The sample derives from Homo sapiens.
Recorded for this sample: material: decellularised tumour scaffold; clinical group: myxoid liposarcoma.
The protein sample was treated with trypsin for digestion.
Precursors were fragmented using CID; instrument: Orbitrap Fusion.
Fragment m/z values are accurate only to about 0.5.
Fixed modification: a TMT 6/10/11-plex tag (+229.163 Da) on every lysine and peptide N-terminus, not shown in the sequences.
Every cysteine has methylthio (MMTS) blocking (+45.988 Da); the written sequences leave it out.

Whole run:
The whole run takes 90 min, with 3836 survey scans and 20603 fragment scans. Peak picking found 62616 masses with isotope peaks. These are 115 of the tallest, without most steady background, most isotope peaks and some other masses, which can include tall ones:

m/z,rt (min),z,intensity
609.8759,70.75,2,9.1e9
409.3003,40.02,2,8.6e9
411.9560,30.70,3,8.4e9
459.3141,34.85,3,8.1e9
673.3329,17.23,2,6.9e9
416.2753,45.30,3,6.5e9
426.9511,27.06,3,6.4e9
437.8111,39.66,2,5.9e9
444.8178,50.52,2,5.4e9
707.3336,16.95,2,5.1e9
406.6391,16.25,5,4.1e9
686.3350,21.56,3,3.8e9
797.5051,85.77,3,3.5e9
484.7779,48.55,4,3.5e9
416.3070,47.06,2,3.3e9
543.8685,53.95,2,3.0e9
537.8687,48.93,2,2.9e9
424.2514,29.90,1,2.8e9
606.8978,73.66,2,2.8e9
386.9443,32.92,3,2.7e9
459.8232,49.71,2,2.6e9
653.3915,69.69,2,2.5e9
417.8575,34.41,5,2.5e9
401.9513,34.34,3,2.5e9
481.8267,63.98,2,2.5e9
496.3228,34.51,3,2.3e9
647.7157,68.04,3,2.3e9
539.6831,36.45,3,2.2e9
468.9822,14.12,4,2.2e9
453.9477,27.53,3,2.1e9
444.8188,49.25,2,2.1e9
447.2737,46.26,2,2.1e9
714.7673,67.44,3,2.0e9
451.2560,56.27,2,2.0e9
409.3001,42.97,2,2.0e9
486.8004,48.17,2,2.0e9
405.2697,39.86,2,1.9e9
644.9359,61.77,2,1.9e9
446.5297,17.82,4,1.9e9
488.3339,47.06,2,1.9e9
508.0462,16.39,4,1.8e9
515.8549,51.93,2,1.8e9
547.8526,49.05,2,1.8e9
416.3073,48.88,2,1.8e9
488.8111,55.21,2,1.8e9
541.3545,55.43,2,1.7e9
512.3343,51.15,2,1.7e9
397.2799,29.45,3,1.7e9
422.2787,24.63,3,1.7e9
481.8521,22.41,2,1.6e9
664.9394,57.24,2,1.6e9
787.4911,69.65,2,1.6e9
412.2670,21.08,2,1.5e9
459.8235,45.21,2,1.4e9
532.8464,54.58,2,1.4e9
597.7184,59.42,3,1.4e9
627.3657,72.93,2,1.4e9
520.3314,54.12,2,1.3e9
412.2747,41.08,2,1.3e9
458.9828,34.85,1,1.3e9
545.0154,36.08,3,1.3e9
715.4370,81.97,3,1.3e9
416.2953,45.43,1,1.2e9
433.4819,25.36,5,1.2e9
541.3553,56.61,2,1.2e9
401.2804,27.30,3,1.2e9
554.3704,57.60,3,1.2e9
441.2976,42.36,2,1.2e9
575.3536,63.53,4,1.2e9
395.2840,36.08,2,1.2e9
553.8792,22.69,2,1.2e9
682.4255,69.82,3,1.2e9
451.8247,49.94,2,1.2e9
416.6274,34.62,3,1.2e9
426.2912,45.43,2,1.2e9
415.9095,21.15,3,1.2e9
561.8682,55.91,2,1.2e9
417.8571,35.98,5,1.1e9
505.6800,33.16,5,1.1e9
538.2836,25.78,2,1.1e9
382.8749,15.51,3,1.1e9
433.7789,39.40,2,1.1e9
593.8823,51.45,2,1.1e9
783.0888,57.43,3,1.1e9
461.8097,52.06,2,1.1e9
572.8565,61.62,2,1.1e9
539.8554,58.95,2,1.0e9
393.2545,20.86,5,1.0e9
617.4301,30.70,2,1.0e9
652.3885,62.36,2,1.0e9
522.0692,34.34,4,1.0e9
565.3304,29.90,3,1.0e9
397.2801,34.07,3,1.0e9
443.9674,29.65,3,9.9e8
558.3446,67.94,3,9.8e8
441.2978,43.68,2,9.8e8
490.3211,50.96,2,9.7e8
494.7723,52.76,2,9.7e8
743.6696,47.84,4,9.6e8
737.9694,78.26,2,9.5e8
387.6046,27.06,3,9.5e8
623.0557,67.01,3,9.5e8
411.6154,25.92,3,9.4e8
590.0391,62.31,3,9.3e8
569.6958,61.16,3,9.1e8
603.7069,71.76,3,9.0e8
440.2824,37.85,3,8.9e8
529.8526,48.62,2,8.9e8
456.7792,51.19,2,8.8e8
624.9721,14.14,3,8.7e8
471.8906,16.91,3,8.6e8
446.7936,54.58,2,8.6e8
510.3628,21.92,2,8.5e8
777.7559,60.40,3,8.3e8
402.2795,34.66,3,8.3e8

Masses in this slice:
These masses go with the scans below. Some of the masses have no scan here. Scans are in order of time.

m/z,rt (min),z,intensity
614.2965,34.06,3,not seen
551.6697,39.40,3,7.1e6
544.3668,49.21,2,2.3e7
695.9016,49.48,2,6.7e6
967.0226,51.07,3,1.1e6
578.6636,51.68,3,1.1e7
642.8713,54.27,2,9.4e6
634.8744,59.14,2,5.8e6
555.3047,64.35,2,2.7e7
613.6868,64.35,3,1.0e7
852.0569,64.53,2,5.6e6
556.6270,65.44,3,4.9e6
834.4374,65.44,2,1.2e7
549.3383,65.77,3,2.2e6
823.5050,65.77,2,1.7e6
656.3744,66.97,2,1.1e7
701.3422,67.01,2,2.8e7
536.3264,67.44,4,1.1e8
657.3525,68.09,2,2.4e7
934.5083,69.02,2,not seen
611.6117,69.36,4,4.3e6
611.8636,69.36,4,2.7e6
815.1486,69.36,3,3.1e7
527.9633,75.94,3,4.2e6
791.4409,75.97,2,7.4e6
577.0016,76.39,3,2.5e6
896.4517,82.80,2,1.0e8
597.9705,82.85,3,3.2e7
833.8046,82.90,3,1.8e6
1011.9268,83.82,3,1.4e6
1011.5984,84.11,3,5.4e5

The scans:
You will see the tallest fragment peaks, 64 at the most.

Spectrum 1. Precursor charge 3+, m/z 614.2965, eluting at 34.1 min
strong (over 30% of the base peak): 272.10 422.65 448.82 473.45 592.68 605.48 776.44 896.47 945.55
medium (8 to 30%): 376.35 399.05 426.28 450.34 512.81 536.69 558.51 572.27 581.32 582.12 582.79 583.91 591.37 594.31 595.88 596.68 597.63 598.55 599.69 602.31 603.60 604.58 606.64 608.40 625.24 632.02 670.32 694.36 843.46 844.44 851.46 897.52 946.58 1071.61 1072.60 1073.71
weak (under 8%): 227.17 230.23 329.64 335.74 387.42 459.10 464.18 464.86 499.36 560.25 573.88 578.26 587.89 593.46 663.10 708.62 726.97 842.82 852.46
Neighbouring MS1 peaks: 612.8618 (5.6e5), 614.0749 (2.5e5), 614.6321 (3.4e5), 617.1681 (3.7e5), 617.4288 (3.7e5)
Matches:
#1 TTPEDATPEPGEDPR (70%)
Peak identities: 272.10 y(2); 335.74 y(6)++; 448.82 y(8)++; 464.18 b(7)-H2O++; 473.45 b(7)++; 512.81 b(8)-H2O++; 592.68 y(11)++; 608.40 precursor-H2O+++; 670.32 y(6); 776.44 b(13)-H2O++; 844.44 b(6); 896.47 y(8); 897.52 y(8) M+1; 945.55 b(7); 946.58 b(7) M+1

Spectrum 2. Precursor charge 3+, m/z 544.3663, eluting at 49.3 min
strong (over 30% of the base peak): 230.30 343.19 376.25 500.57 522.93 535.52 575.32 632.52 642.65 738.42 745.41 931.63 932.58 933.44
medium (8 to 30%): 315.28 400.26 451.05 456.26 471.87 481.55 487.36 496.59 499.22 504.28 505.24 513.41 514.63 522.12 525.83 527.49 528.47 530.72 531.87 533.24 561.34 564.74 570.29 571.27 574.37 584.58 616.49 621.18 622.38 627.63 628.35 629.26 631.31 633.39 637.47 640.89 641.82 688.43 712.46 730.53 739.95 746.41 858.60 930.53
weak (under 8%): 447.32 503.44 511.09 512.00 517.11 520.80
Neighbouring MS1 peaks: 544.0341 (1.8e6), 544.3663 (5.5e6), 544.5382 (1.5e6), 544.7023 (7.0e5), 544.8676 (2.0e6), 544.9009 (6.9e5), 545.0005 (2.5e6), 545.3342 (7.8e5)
Matches:
#1 LLKSVGAQK (90%)
Peak identities: 315.28 a(1); 343.19 b(1); 376.25 y(1); 451.05 b(4)++; 456.26 b(2); 500.57 b(5)++; 504.28 y(2); 564.74 b(7)++; 575.32 y(3); 628.35 b(8)++; 632.52 y(4); 633.39 y(4) M+1

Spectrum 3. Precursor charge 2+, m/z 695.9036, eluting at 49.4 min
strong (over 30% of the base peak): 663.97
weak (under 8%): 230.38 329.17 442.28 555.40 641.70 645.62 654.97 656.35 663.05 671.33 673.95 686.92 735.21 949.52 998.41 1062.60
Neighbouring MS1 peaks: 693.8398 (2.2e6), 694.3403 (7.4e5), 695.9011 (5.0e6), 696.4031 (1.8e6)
Matches:
#1 VILTPM(+15.99)TAGSR (90%)
Peak identities: 329.17 b(1); 442.28 b(2); 555.40 b(3); 686.92 precursor-H2O++; 1062.60 y(10)

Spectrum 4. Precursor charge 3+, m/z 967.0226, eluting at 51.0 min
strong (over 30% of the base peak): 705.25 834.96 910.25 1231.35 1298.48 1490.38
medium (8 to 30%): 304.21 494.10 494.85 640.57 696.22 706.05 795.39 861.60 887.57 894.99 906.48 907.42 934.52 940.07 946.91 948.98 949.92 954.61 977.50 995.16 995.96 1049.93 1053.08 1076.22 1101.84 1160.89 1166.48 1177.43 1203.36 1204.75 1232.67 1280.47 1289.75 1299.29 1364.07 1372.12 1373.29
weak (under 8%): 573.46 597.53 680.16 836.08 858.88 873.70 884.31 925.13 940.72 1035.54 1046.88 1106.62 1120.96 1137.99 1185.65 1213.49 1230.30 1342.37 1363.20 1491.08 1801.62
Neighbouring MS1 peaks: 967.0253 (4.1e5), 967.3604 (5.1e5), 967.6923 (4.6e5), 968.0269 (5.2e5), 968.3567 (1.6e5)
Matches:
#1 CDGEDDCGDGSDEPKEECDER (99%)
Peak identities: 304.21 y(2); 494.10 b(2); 705.25 y(9)++; 834.96 y(12)++; 858.88 b(14)++; 910.25 b(6); 995.16 y(15)++; 1053.08 y(16)++; 1166.48 b(17)++ or y(7)-NH3; 1203.36 y(19)++; 1231.35 b(9); 1280.47 y(8); 1298.48 b(19)++; 1363.20 b(20)++; 1490.38 b(12)

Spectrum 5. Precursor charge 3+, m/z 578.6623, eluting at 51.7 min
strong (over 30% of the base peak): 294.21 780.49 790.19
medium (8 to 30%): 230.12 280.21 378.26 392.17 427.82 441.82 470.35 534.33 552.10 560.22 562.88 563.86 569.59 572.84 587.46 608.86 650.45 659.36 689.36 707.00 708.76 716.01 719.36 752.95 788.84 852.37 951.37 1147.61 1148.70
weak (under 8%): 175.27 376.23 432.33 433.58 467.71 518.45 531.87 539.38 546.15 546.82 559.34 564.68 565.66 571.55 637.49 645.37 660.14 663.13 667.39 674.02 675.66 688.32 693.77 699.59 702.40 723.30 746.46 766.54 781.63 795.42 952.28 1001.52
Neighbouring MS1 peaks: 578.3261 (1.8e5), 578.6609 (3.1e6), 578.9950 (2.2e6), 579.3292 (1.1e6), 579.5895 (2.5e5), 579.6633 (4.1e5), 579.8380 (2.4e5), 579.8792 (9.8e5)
Matches:
#1 KPVVGQCTIER (90%)
Peak identities: 175.27 y(1); 294.21 b(1)++; 392.17 b(3)++; 441.82 b(4)++; 470.35 b(5)++; 518.45 y(4); 534.33 b(6)++; 572.84 precursor-H2O+++; 587.46 b(1); 608.86 b(7)++; 659.36 b(8)++; 707.00 b(9)-H2O++; 716.01 b(9)++; 766.54 b(3)-NH3; 780.49 b(10)++; 795.42 y(6); 852.37 y(7); 951.37 y(8); 952.28 y(8) M+1; 1147.61 y(10); 1148.70 y(10) M+1

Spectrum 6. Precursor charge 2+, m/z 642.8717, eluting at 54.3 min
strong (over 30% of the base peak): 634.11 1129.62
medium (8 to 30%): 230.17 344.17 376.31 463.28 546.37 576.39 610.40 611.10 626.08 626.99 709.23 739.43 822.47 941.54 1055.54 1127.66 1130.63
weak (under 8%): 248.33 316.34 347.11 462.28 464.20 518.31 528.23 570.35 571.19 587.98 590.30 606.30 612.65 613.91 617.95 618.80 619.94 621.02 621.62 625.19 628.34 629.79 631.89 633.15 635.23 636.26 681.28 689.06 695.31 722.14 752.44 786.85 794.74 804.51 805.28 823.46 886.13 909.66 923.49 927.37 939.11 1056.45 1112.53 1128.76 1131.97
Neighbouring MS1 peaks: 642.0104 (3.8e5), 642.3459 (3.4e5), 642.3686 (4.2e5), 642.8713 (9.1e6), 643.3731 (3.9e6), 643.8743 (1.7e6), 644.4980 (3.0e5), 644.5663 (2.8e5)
Matches:
#1 NM(+15.99)FAISK (90%)
Peak identities: 344.17 b(1); 376.31 y(1); 463.28 y(2) or a(2); 576.39 y(3); 610.40 a(3); 634.11 precursor-H2O++; 709.23 b(4); 804.51 b(5)-H2O; 822.47 b(5); 823.46 b(5) M+1; 923.49 y(6)-H2O; 941.54 y(6)

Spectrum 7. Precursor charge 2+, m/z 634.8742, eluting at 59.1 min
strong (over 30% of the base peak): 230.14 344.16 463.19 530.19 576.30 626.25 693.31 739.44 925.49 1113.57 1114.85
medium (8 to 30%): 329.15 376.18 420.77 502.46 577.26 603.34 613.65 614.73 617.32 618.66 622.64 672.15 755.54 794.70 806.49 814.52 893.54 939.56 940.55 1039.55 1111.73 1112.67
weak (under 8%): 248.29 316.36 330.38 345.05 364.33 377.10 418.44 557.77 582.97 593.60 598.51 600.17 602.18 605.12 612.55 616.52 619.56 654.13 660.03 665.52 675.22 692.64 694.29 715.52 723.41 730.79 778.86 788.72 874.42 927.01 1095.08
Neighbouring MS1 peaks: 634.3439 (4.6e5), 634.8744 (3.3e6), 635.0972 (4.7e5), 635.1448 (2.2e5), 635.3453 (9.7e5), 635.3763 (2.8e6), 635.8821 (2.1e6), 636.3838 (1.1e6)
Compared with scan 6, this peptide measures about 16.00 Da lighter. The peaks in common include scan 6's b(1), y(1) and y(3). Shifted by that mass: that scan's b(4) to 693.31, b(5) to 806.49, y(6) to 925.49.
Matches:
#1 NMFAISK (98%)
Peak identities: 316.36 a(1); 344.16 b(1); 376.18 y(1); 377.10 y(1) M+1; 463.19 y(2); 576.30 y(3); 577.26 y(3) M+1; 605.12 b(3)-NH3; 626.25 precursor-H2O++; 675.22 b(4)-H2O; 693.31 b(4); 694.29 b(4) M+1; 794.70 y(5); 806.49 b(5); 893.54 b(6); 925.49 y(6)

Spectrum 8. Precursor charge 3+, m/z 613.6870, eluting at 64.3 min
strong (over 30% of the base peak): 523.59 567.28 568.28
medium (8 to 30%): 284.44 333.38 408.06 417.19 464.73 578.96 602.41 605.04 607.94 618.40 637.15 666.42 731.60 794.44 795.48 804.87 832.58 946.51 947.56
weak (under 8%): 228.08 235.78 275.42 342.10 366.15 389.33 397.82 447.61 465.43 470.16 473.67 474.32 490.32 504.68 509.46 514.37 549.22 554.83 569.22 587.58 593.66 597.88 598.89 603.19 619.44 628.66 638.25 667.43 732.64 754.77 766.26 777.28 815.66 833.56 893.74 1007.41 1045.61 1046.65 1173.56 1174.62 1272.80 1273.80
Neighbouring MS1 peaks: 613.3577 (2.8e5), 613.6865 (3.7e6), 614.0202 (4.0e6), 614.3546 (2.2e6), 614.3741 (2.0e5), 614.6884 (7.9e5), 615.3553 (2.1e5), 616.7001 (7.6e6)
Matches:
#1 FLQITNVQVPHTGR (99%)
Peak identities: 235.78 y(4)++; 284.44 y(5)++; 397.82 y(7)++; 408.06 y(11)+++; 490.32 b(2); 514.37 b(7)-H2O++; 523.59 b(7)++; 554.83 y(10)++; 567.28 y(5); 568.28 y(5) M+1; 587.58 b(8)++; 602.41 y(11)-H2O++; 607.94 precursor-H2O+++; 618.40 b(3); 619.44 b(3) M+1; 637.15 b(9)++; 666.42 y(6); 667.43 y(6) M+1; 731.60 b(4); 732.64 b(4) M+1; 794.44 y(7); 795.48 y(7) M+1; 804.87 b(12)++; 832.58 b(5); 833.56 b(5) M+1; 946.51 b(6); 1045.61 b(7); 1046.65 b(7) M+1; 1272.80 b(9); 1273.80 b(9) M+1

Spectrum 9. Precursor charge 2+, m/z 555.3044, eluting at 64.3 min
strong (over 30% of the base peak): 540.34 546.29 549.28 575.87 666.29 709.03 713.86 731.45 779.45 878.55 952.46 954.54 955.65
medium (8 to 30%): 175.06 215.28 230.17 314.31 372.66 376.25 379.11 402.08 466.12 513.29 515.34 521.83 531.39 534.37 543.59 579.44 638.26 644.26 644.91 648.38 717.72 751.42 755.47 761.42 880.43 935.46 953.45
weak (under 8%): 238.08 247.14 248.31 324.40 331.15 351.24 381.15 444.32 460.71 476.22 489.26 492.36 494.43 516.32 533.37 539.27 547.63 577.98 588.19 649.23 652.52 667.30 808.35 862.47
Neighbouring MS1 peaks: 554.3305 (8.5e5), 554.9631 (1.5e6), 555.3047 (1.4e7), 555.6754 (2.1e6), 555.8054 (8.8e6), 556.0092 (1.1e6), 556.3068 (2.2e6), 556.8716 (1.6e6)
Matches:
#1 CSLSLVGR (99%)
Peak identities: 175.06 y(1); 331.15 y(3); 351.24 a(1); 379.11 b(1); 444.32 y(4); 466.12 b(2); 513.29 y(5)-H2O; 531.39 y(5); 546.29 precursor-H2O++; 579.44 b(3); 644.26 y(6); 648.38 b(4)-H2O; 649.23 b(4)-H2O M+1; 666.29 b(4); 667.30 b(4) M+1; 731.45 y(7); 751.42 a(5); 761.42 b(5)-H2O; 779.45 b(5); 878.55 b(6); 935.46 b(7)

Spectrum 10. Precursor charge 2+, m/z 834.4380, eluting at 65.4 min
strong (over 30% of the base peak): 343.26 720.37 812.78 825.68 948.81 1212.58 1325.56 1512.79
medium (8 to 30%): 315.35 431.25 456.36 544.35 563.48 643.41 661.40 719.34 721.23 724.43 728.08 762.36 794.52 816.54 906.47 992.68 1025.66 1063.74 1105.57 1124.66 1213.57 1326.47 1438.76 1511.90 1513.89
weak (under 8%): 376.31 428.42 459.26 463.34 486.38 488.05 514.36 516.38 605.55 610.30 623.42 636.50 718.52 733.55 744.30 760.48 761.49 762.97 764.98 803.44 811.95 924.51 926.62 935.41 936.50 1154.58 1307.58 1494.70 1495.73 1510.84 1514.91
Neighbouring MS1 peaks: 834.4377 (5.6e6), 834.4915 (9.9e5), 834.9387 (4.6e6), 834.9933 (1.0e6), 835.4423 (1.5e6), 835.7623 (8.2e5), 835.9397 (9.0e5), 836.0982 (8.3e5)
Matches:
#1 IICDNTGITTVSR (99%)
Peak identities: 315.35 a(1); 343.26 b(1); 428.42 a(2); 456.36 b(2); 563.48 y(5); 605.55 b(3); 720.37 b(4); 721.23 b(4) M+1; 733.55 y(7); 816.54 b(5)-H2O or y(8)-H2O; 825.68 precursor-H2O++; 935.41 b(6); 1063.74 y(10); 1105.57 b(8); 1212.58 y(11); 1213.57 y(11) M+1; 1325.56 y(12); 1326.47 y(12) M+1

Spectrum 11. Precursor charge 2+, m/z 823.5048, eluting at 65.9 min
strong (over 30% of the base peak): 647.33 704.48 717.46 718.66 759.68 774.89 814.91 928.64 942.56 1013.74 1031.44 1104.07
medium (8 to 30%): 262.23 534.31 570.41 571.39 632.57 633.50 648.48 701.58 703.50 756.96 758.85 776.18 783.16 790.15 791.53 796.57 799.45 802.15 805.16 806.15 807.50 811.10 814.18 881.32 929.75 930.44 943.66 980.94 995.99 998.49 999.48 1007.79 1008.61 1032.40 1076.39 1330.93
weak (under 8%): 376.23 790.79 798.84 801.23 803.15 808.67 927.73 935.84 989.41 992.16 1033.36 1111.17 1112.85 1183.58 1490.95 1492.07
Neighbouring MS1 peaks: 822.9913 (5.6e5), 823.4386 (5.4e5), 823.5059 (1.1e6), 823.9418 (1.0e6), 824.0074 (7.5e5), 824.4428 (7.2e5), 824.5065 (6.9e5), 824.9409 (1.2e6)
Matches:
#1 IRDQLSAVASK (98%)
Peak identities: 376.23 y(1); 534.31 y(3); 633.50 y(4); 704.48 y(5); 791.53 y(6); 814.91 precursor-H2O++; 942.56 b(6); 943.66 b(6) M+1; 1013.74 b(7); 1112.85 b(8); 1183.58 b(9)

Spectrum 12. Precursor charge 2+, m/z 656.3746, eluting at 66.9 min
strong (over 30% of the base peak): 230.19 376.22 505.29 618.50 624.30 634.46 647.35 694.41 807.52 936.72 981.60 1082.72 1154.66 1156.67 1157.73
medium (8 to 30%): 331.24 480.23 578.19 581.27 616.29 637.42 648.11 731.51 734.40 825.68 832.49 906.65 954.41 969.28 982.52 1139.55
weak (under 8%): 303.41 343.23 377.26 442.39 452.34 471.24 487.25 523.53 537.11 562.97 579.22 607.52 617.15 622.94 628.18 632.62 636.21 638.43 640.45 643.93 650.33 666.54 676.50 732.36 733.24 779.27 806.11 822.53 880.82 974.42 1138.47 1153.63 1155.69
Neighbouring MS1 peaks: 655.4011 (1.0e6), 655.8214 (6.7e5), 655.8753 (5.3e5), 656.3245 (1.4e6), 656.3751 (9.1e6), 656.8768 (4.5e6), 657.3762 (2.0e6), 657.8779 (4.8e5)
Matches:
#1 TCTLLEK (99%)
Peak identities: 331.24 b(1); 376.22 y(1); 377.26 y(1) M+1; 452.34 a(2); 480.23 b(2); 487.25 y(2)-H2O; 505.29 y(2); 581.27 b(3); 618.50 y(3); 647.35 precursor-H2O++; 676.50 b(4)-H2O; 694.41 b(4); 731.51 y(4); 732.36 y(4) M+1; 807.52 b(5); 832.49 y(5); 981.60 y(6); 982.52 y(6) M+1

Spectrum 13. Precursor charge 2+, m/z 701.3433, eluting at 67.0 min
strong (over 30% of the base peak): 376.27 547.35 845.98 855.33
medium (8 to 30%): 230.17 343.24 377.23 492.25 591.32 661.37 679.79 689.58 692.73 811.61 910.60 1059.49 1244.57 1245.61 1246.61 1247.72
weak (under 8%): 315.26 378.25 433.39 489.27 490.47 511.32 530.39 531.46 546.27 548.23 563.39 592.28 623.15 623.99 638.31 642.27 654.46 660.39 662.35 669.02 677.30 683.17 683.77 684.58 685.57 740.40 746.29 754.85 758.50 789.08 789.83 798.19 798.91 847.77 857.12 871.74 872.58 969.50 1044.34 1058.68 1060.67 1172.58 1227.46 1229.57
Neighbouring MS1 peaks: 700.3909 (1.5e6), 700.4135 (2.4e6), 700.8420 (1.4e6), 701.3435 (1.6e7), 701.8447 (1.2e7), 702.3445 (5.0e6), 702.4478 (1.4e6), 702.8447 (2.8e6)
Matches:
#1 ICVCDNGK (99%)
Peak identities: 315.26 a(1); 343.24 b(1); 376.27 y(1); 377.23 y(1) M+1; 433.39 y(2); 492.25 b(2); 547.35 y(3); 548.23 y(3) M+1; 563.39 a(3); 591.32 b(3); 592.28 b(3) M+1; 740.40 b(4); 855.33 b(5); 910.60 y(6); 969.50 b(6); 1059.49 y(7); 1060.67 y(7) M+1

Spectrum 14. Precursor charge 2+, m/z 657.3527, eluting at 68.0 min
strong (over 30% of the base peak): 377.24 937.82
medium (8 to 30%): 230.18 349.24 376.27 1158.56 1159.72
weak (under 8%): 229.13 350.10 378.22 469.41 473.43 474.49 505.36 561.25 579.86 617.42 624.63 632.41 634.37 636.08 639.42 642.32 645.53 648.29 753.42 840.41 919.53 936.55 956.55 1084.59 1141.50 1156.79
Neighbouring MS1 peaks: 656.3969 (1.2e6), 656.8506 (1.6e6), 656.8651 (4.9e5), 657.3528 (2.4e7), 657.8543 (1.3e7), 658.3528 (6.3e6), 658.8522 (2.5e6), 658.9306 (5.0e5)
Matches:
#1 FPSVCEK (95%)
Peak identities: 349.24 a(1); 376.27 y(1); 377.24 b(1); 378.22 b(1) M+1; 469.41 y(6)++; 505.36 y(2); 561.25 b(3); 632.41 a(4); 648.29 precursor-H2O++; 753.42 y(4); 840.41 y(5)

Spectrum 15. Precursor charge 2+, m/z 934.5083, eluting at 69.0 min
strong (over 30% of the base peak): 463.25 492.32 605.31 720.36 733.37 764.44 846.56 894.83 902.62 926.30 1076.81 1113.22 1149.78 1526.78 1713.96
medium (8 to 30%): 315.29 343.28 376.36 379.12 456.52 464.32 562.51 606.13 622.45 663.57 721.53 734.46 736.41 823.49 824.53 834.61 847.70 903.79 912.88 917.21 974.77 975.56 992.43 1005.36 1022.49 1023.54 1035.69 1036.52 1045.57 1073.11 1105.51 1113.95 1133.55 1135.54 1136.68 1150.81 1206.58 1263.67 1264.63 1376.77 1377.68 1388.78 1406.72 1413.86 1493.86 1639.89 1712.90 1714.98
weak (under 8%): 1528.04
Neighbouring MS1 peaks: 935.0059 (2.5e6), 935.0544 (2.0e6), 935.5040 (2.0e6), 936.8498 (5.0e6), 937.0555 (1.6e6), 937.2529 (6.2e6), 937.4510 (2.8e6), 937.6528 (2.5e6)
Matches:
#1 CLLQIQASSGESK (99%)
Peak identities: 376.36 y(1); 379.12 b(1); 463.25 y(2); 492.32 b(2); 605.31 b(3); 606.13 b(3) M+1; 733.37 b(4); 734.46 b(4) M+1; 736.41 y(5); 823.49 y(6); 846.56 b(5); 847.70 b(5) M+1; 926.30 precursor-NH3++; 974.77 b(6); 1022.49 y(8); 1023.54 y(8) M+1; 1045.57 b(7); 1135.54 y(9); 1263.67 y(10); 1264.63 y(10) M+1; 1376.77 y(11); 1377.68 a(11); 1388.78 b(11)-NH3

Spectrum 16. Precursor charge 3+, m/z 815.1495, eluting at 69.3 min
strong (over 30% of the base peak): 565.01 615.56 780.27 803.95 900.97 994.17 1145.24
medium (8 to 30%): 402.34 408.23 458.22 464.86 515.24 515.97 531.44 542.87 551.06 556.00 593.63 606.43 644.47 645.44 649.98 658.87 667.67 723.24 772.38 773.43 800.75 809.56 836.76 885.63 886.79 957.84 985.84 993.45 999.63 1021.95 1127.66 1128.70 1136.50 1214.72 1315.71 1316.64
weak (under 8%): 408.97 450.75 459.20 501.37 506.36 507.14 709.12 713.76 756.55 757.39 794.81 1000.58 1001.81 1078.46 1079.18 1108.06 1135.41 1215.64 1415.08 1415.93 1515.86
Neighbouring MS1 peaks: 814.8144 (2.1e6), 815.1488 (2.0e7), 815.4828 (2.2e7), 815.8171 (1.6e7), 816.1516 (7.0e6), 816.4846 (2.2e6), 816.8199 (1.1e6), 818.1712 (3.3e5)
Matches:
#1 LDKLTVTSQNLQLENLR (99%)
Peak identities: 402.34 y(3); 408.23 b(3)++; 458.22 b(2); 459.20 b(2) M+1; 464.86 b(4)++; 515.24 b(5)++; 531.44 y(4); 615.56 b(7)++; 644.47 y(5); 645.44 y(5) M+1; 723.24 b(9)++; 772.38 y(6); 773.43 y(6) M+1; 780.27 b(10)++; 836.76 b(11)++; 885.63 y(7); 900.97 b(12)++; 993.45 y(15)++; 999.63 y(8); 1000.58 y(8) M+1; 1021.95 b(14)++; 1127.66 y(9); 1135.41 b(16)++; 1214.72 y(10); 1215.64 y(10) M+1; 1315.71 y(11); 1316.64 y(11) M+1; 1515.86 y(13)

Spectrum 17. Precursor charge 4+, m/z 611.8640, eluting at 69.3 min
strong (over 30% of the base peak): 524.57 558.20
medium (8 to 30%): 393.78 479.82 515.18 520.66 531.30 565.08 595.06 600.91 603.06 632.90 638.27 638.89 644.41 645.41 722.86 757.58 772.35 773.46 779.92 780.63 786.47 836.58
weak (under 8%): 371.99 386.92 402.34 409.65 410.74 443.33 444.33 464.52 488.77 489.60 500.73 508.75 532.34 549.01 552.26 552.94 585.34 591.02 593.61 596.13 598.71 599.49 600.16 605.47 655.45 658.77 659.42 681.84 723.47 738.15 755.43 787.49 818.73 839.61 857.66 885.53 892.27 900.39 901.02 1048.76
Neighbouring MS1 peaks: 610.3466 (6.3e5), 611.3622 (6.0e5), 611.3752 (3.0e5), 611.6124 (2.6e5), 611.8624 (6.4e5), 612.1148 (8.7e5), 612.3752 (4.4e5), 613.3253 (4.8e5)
Matches:
#1 LDKLTVTSQNLQLENLR via the M+1 peak (99%)
Peak identities: 402.34 y(3); 531.30 y(4); 532.34 y(4) M+1; 565.08 b(6)++; 644.41 y(5); 645.41 y(5) M+1; 722.86 b(9)++; 772.35 y(6); 773.46 y(6) M+1; 779.92 b(10)++; 836.58 b(11)++; 885.53 y(7)

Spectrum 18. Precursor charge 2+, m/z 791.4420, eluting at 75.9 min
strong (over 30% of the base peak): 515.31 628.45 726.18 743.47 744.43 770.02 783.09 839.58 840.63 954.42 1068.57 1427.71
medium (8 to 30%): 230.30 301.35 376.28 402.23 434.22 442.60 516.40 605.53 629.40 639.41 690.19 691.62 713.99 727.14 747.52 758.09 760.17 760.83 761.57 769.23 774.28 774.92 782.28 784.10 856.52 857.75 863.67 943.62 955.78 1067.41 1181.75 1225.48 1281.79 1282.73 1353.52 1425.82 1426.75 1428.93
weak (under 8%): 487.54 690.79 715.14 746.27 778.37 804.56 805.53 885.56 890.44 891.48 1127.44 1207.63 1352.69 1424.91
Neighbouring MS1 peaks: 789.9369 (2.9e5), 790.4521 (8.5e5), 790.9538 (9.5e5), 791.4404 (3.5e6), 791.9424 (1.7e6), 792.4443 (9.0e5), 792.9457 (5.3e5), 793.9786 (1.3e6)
Matches:
#1 ATILDLSCNK (99%)
Peak identities: 376.28 y(1); 402.23 b(2); 515.31 b(3); 628.45 b(4); 629.40 b(4) M+1; 639.41 y(3); 726.18 y(4); 727.14 y(4) M+1; 743.47 b(5); 744.43 b(5) M+1; 782.28 precursor-H2O++; 839.58 y(5); 856.52 b(6); 943.62 b(7); 954.42 y(6); 1067.41 y(7); 1281.79 y(9)

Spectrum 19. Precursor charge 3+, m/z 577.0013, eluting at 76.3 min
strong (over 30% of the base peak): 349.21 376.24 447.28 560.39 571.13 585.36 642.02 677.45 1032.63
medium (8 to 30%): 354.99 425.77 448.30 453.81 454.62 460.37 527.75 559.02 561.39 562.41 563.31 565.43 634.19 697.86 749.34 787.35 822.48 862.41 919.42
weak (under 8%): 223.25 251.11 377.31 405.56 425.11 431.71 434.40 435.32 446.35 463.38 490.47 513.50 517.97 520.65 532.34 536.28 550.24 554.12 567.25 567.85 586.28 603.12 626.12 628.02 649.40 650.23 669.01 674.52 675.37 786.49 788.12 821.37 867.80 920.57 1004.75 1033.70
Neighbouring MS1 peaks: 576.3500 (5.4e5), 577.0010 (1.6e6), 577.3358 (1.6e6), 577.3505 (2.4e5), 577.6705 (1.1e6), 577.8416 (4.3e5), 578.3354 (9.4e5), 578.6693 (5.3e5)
Matches:
#1 DGVCVLGLHLAK (99%)
Peak identities: 349.21 y(4)++; 376.24 y(1); 377.31 y(1) M+1; 425.77 y(6)-NH3++ or y(6)-H2O++; 431.71 b(6)++; 434.40 y(6)++; 447.28 y(2); 448.30 y(2) M+1; 460.37 b(7)++; 560.39 y(3); 561.39 y(3) M+1; 571.13 precursor-H2O+++; 585.36 b(9)++; 642.02 b(10)++; 650.23 b(4); 677.45 b(11)++; 749.34 b(5); 862.41 b(6); 919.42 b(7); 920.57 b(7) M+1; 1032.63 b(8); 1033.70 b(8) M+1

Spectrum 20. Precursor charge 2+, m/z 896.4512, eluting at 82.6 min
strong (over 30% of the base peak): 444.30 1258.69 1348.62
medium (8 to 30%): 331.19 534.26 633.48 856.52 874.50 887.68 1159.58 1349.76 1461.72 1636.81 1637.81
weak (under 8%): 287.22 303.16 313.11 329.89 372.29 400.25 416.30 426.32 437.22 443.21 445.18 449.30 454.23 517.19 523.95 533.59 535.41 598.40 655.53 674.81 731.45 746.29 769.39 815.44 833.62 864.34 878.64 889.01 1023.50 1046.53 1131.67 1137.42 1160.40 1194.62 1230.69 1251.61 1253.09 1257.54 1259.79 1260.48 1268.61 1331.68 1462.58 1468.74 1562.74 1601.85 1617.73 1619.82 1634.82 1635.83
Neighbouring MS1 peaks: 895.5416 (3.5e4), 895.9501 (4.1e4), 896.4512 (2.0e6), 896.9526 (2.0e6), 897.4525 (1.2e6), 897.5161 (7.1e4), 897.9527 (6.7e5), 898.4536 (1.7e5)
Matches:
#1 TLPGGNQCIVPICR (99%)
Peak identities: 303.16 a(1); 331.19 b(1); 416.30 a(2); 426.32 b(2)-H2O; 437.22 y(3); 444.30 b(2); 445.18 b(2) M+1; 517.19 y(4)-NH3; 534.26 y(4); 535.41 y(4) M+1; 598.40 b(4); 633.48 y(5); 674.81 y(12)++; 731.45 y(13)++; 769.39 b(6); 887.68 precursor-H2O++; 1023.50 y(8); 1046.53 b(8); 1159.58 b(9); 1160.40 b(9) M+1; 1194.62 y(10); 1230.69 a(10); 1251.61 y(11); 1258.69 b(10); 1259.79 b(10) M+1; 1331.68 y(12)-NH3; 1348.62 y(12); 1349.76 y(12) M+1; 1461.72 y(13); 1462.58 y(13) M+1; 1617.73 b(13)

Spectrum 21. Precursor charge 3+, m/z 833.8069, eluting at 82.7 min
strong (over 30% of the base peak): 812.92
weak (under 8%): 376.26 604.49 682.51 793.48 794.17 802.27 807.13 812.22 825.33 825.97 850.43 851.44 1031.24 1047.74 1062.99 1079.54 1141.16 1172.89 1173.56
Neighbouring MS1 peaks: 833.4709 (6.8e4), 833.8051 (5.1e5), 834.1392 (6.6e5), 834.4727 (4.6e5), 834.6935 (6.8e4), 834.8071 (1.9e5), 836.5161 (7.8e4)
Matches:
#1 IFGESIM(+15.99)IGVKPCIDK (90%)
Peak identities: 376.26 y(1); 812.92 y(10)++; 825.97 b(11)++; 850.43 y(5); 851.44 y(5) M+1; 1062.99 b(15)++; 1079.54 y(15)++

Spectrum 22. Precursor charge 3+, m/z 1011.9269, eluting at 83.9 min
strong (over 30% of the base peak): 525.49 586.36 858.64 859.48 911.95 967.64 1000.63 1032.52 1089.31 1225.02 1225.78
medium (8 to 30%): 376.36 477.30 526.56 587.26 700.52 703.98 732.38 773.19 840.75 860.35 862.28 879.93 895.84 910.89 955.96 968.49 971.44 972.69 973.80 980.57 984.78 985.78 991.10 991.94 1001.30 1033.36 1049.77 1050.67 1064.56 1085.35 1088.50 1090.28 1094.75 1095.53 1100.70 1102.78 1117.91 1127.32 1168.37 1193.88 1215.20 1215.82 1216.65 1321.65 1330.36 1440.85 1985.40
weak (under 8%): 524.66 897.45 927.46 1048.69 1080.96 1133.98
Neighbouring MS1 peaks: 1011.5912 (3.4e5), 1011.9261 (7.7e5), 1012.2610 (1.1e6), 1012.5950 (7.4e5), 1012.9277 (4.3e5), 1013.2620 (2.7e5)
Matches:
#1 KVTFN(+0.98)GLNQM(+15.99)IVIELGTNPLK (80%)
#2 KVTFNGLN(+0.98)QM(+15.99)IVIELGTNPLK (10%)
Peak identities for the first candidate: 376.36 y(1); 525.49 b(5)++; 586.36 y(3); 587.26 y(3) M+1; 700.52 y(4); 858.64 y(6); 910.89 b(12)++; 967.64 b(13)++; 971.44 y(7); 1032.52 b(14)++; 1049.77 b(5); 1100.70 y(8); 1225.02 b(18)++; 1985.40 y(16)

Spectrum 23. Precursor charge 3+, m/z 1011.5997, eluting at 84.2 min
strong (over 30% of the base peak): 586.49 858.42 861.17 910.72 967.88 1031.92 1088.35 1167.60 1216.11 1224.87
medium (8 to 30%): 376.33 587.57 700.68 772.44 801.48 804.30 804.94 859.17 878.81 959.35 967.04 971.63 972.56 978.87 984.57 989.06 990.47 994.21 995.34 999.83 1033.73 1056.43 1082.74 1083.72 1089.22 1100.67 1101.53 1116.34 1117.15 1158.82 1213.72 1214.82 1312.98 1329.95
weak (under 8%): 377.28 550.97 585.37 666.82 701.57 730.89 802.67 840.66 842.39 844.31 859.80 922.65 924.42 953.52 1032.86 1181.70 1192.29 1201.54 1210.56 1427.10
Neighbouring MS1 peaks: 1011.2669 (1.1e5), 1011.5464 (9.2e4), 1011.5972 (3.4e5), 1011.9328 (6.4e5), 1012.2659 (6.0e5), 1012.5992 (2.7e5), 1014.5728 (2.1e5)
Matches:
#1 KVTFNGLNQM(+15.99)IVIELGTNPLK (99%)
Peak identities: 376.33 y(1); 550.97 y(8)++; 586.49 y(3); 666.82 b(8)++; 700.68 y(4); 730.89 b(9)++; 801.48 y(5); 802.67 y(5) M+1; 804.94 b(10)++; 840.66 y(6)-H2O; 858.42 y(6); 861.17 b(11)++; 910.72 b(12)++; 953.52 y(7)-H2O; 967.04 b(13)++; 971.63 y(7); 1031.92 b(14)++; 1082.74 y(8)-H2O; 1083.72 y(8)-NH3; 1088.35 b(15)++; 1100.67 y(8); 1101.53 y(8) M+1; 1167.60 b(17)++; 1213.72 y(9); 1312.98 y(10)

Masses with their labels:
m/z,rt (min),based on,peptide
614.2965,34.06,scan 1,TTPEDATPEPGEDPR (uncertain)
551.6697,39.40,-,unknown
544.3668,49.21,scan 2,LLKSVGAQK
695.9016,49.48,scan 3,VILTPM(+15.99)TAGSR
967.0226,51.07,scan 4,CDGEDDCGDGSDEPKEECDER
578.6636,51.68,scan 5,KPVVGQCTIER
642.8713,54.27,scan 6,NM(+15.99)FAISK
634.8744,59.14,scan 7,NMFAISK
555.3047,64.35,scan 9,CSLSLVGR
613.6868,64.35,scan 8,FLQITNVQVPHTGR
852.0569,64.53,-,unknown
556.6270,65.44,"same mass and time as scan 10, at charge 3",IICDNTGITTVSR
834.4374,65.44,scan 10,IICDNTGITTVSR
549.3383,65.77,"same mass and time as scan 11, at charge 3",IRDQLSAVASK
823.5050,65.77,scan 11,IRDQLSAVASK
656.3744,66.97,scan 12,TCTLLEK
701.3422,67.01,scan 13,ICVCDNGK
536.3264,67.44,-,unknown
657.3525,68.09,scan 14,FPSVCEK
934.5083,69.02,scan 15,CLLQIQASSGESK
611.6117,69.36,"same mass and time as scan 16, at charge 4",LDKLTVTSQNLQLENLR
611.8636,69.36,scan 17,LDKLTVTSQNLQLENLR via the M+1 peak
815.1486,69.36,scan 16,LDKLTVTSQNLQLENLR
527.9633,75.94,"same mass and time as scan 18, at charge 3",ATILDLSCNK
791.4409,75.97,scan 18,ATILDLSCNK
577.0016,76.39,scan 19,DGVCVLGLHLAK
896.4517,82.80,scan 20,TLPGGNQCIVPICR
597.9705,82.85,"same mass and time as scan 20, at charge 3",TLPGGNQCIVPICR
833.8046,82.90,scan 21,IFGESIM(+15.99)IGVKPCIDK
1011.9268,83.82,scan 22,KVTFN(+0.98)GLNQM(+15.99)IVIELGTNPLK (site uncertain)
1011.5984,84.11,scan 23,KVTFNGLNQM(+15.99)IVIELGTNPLK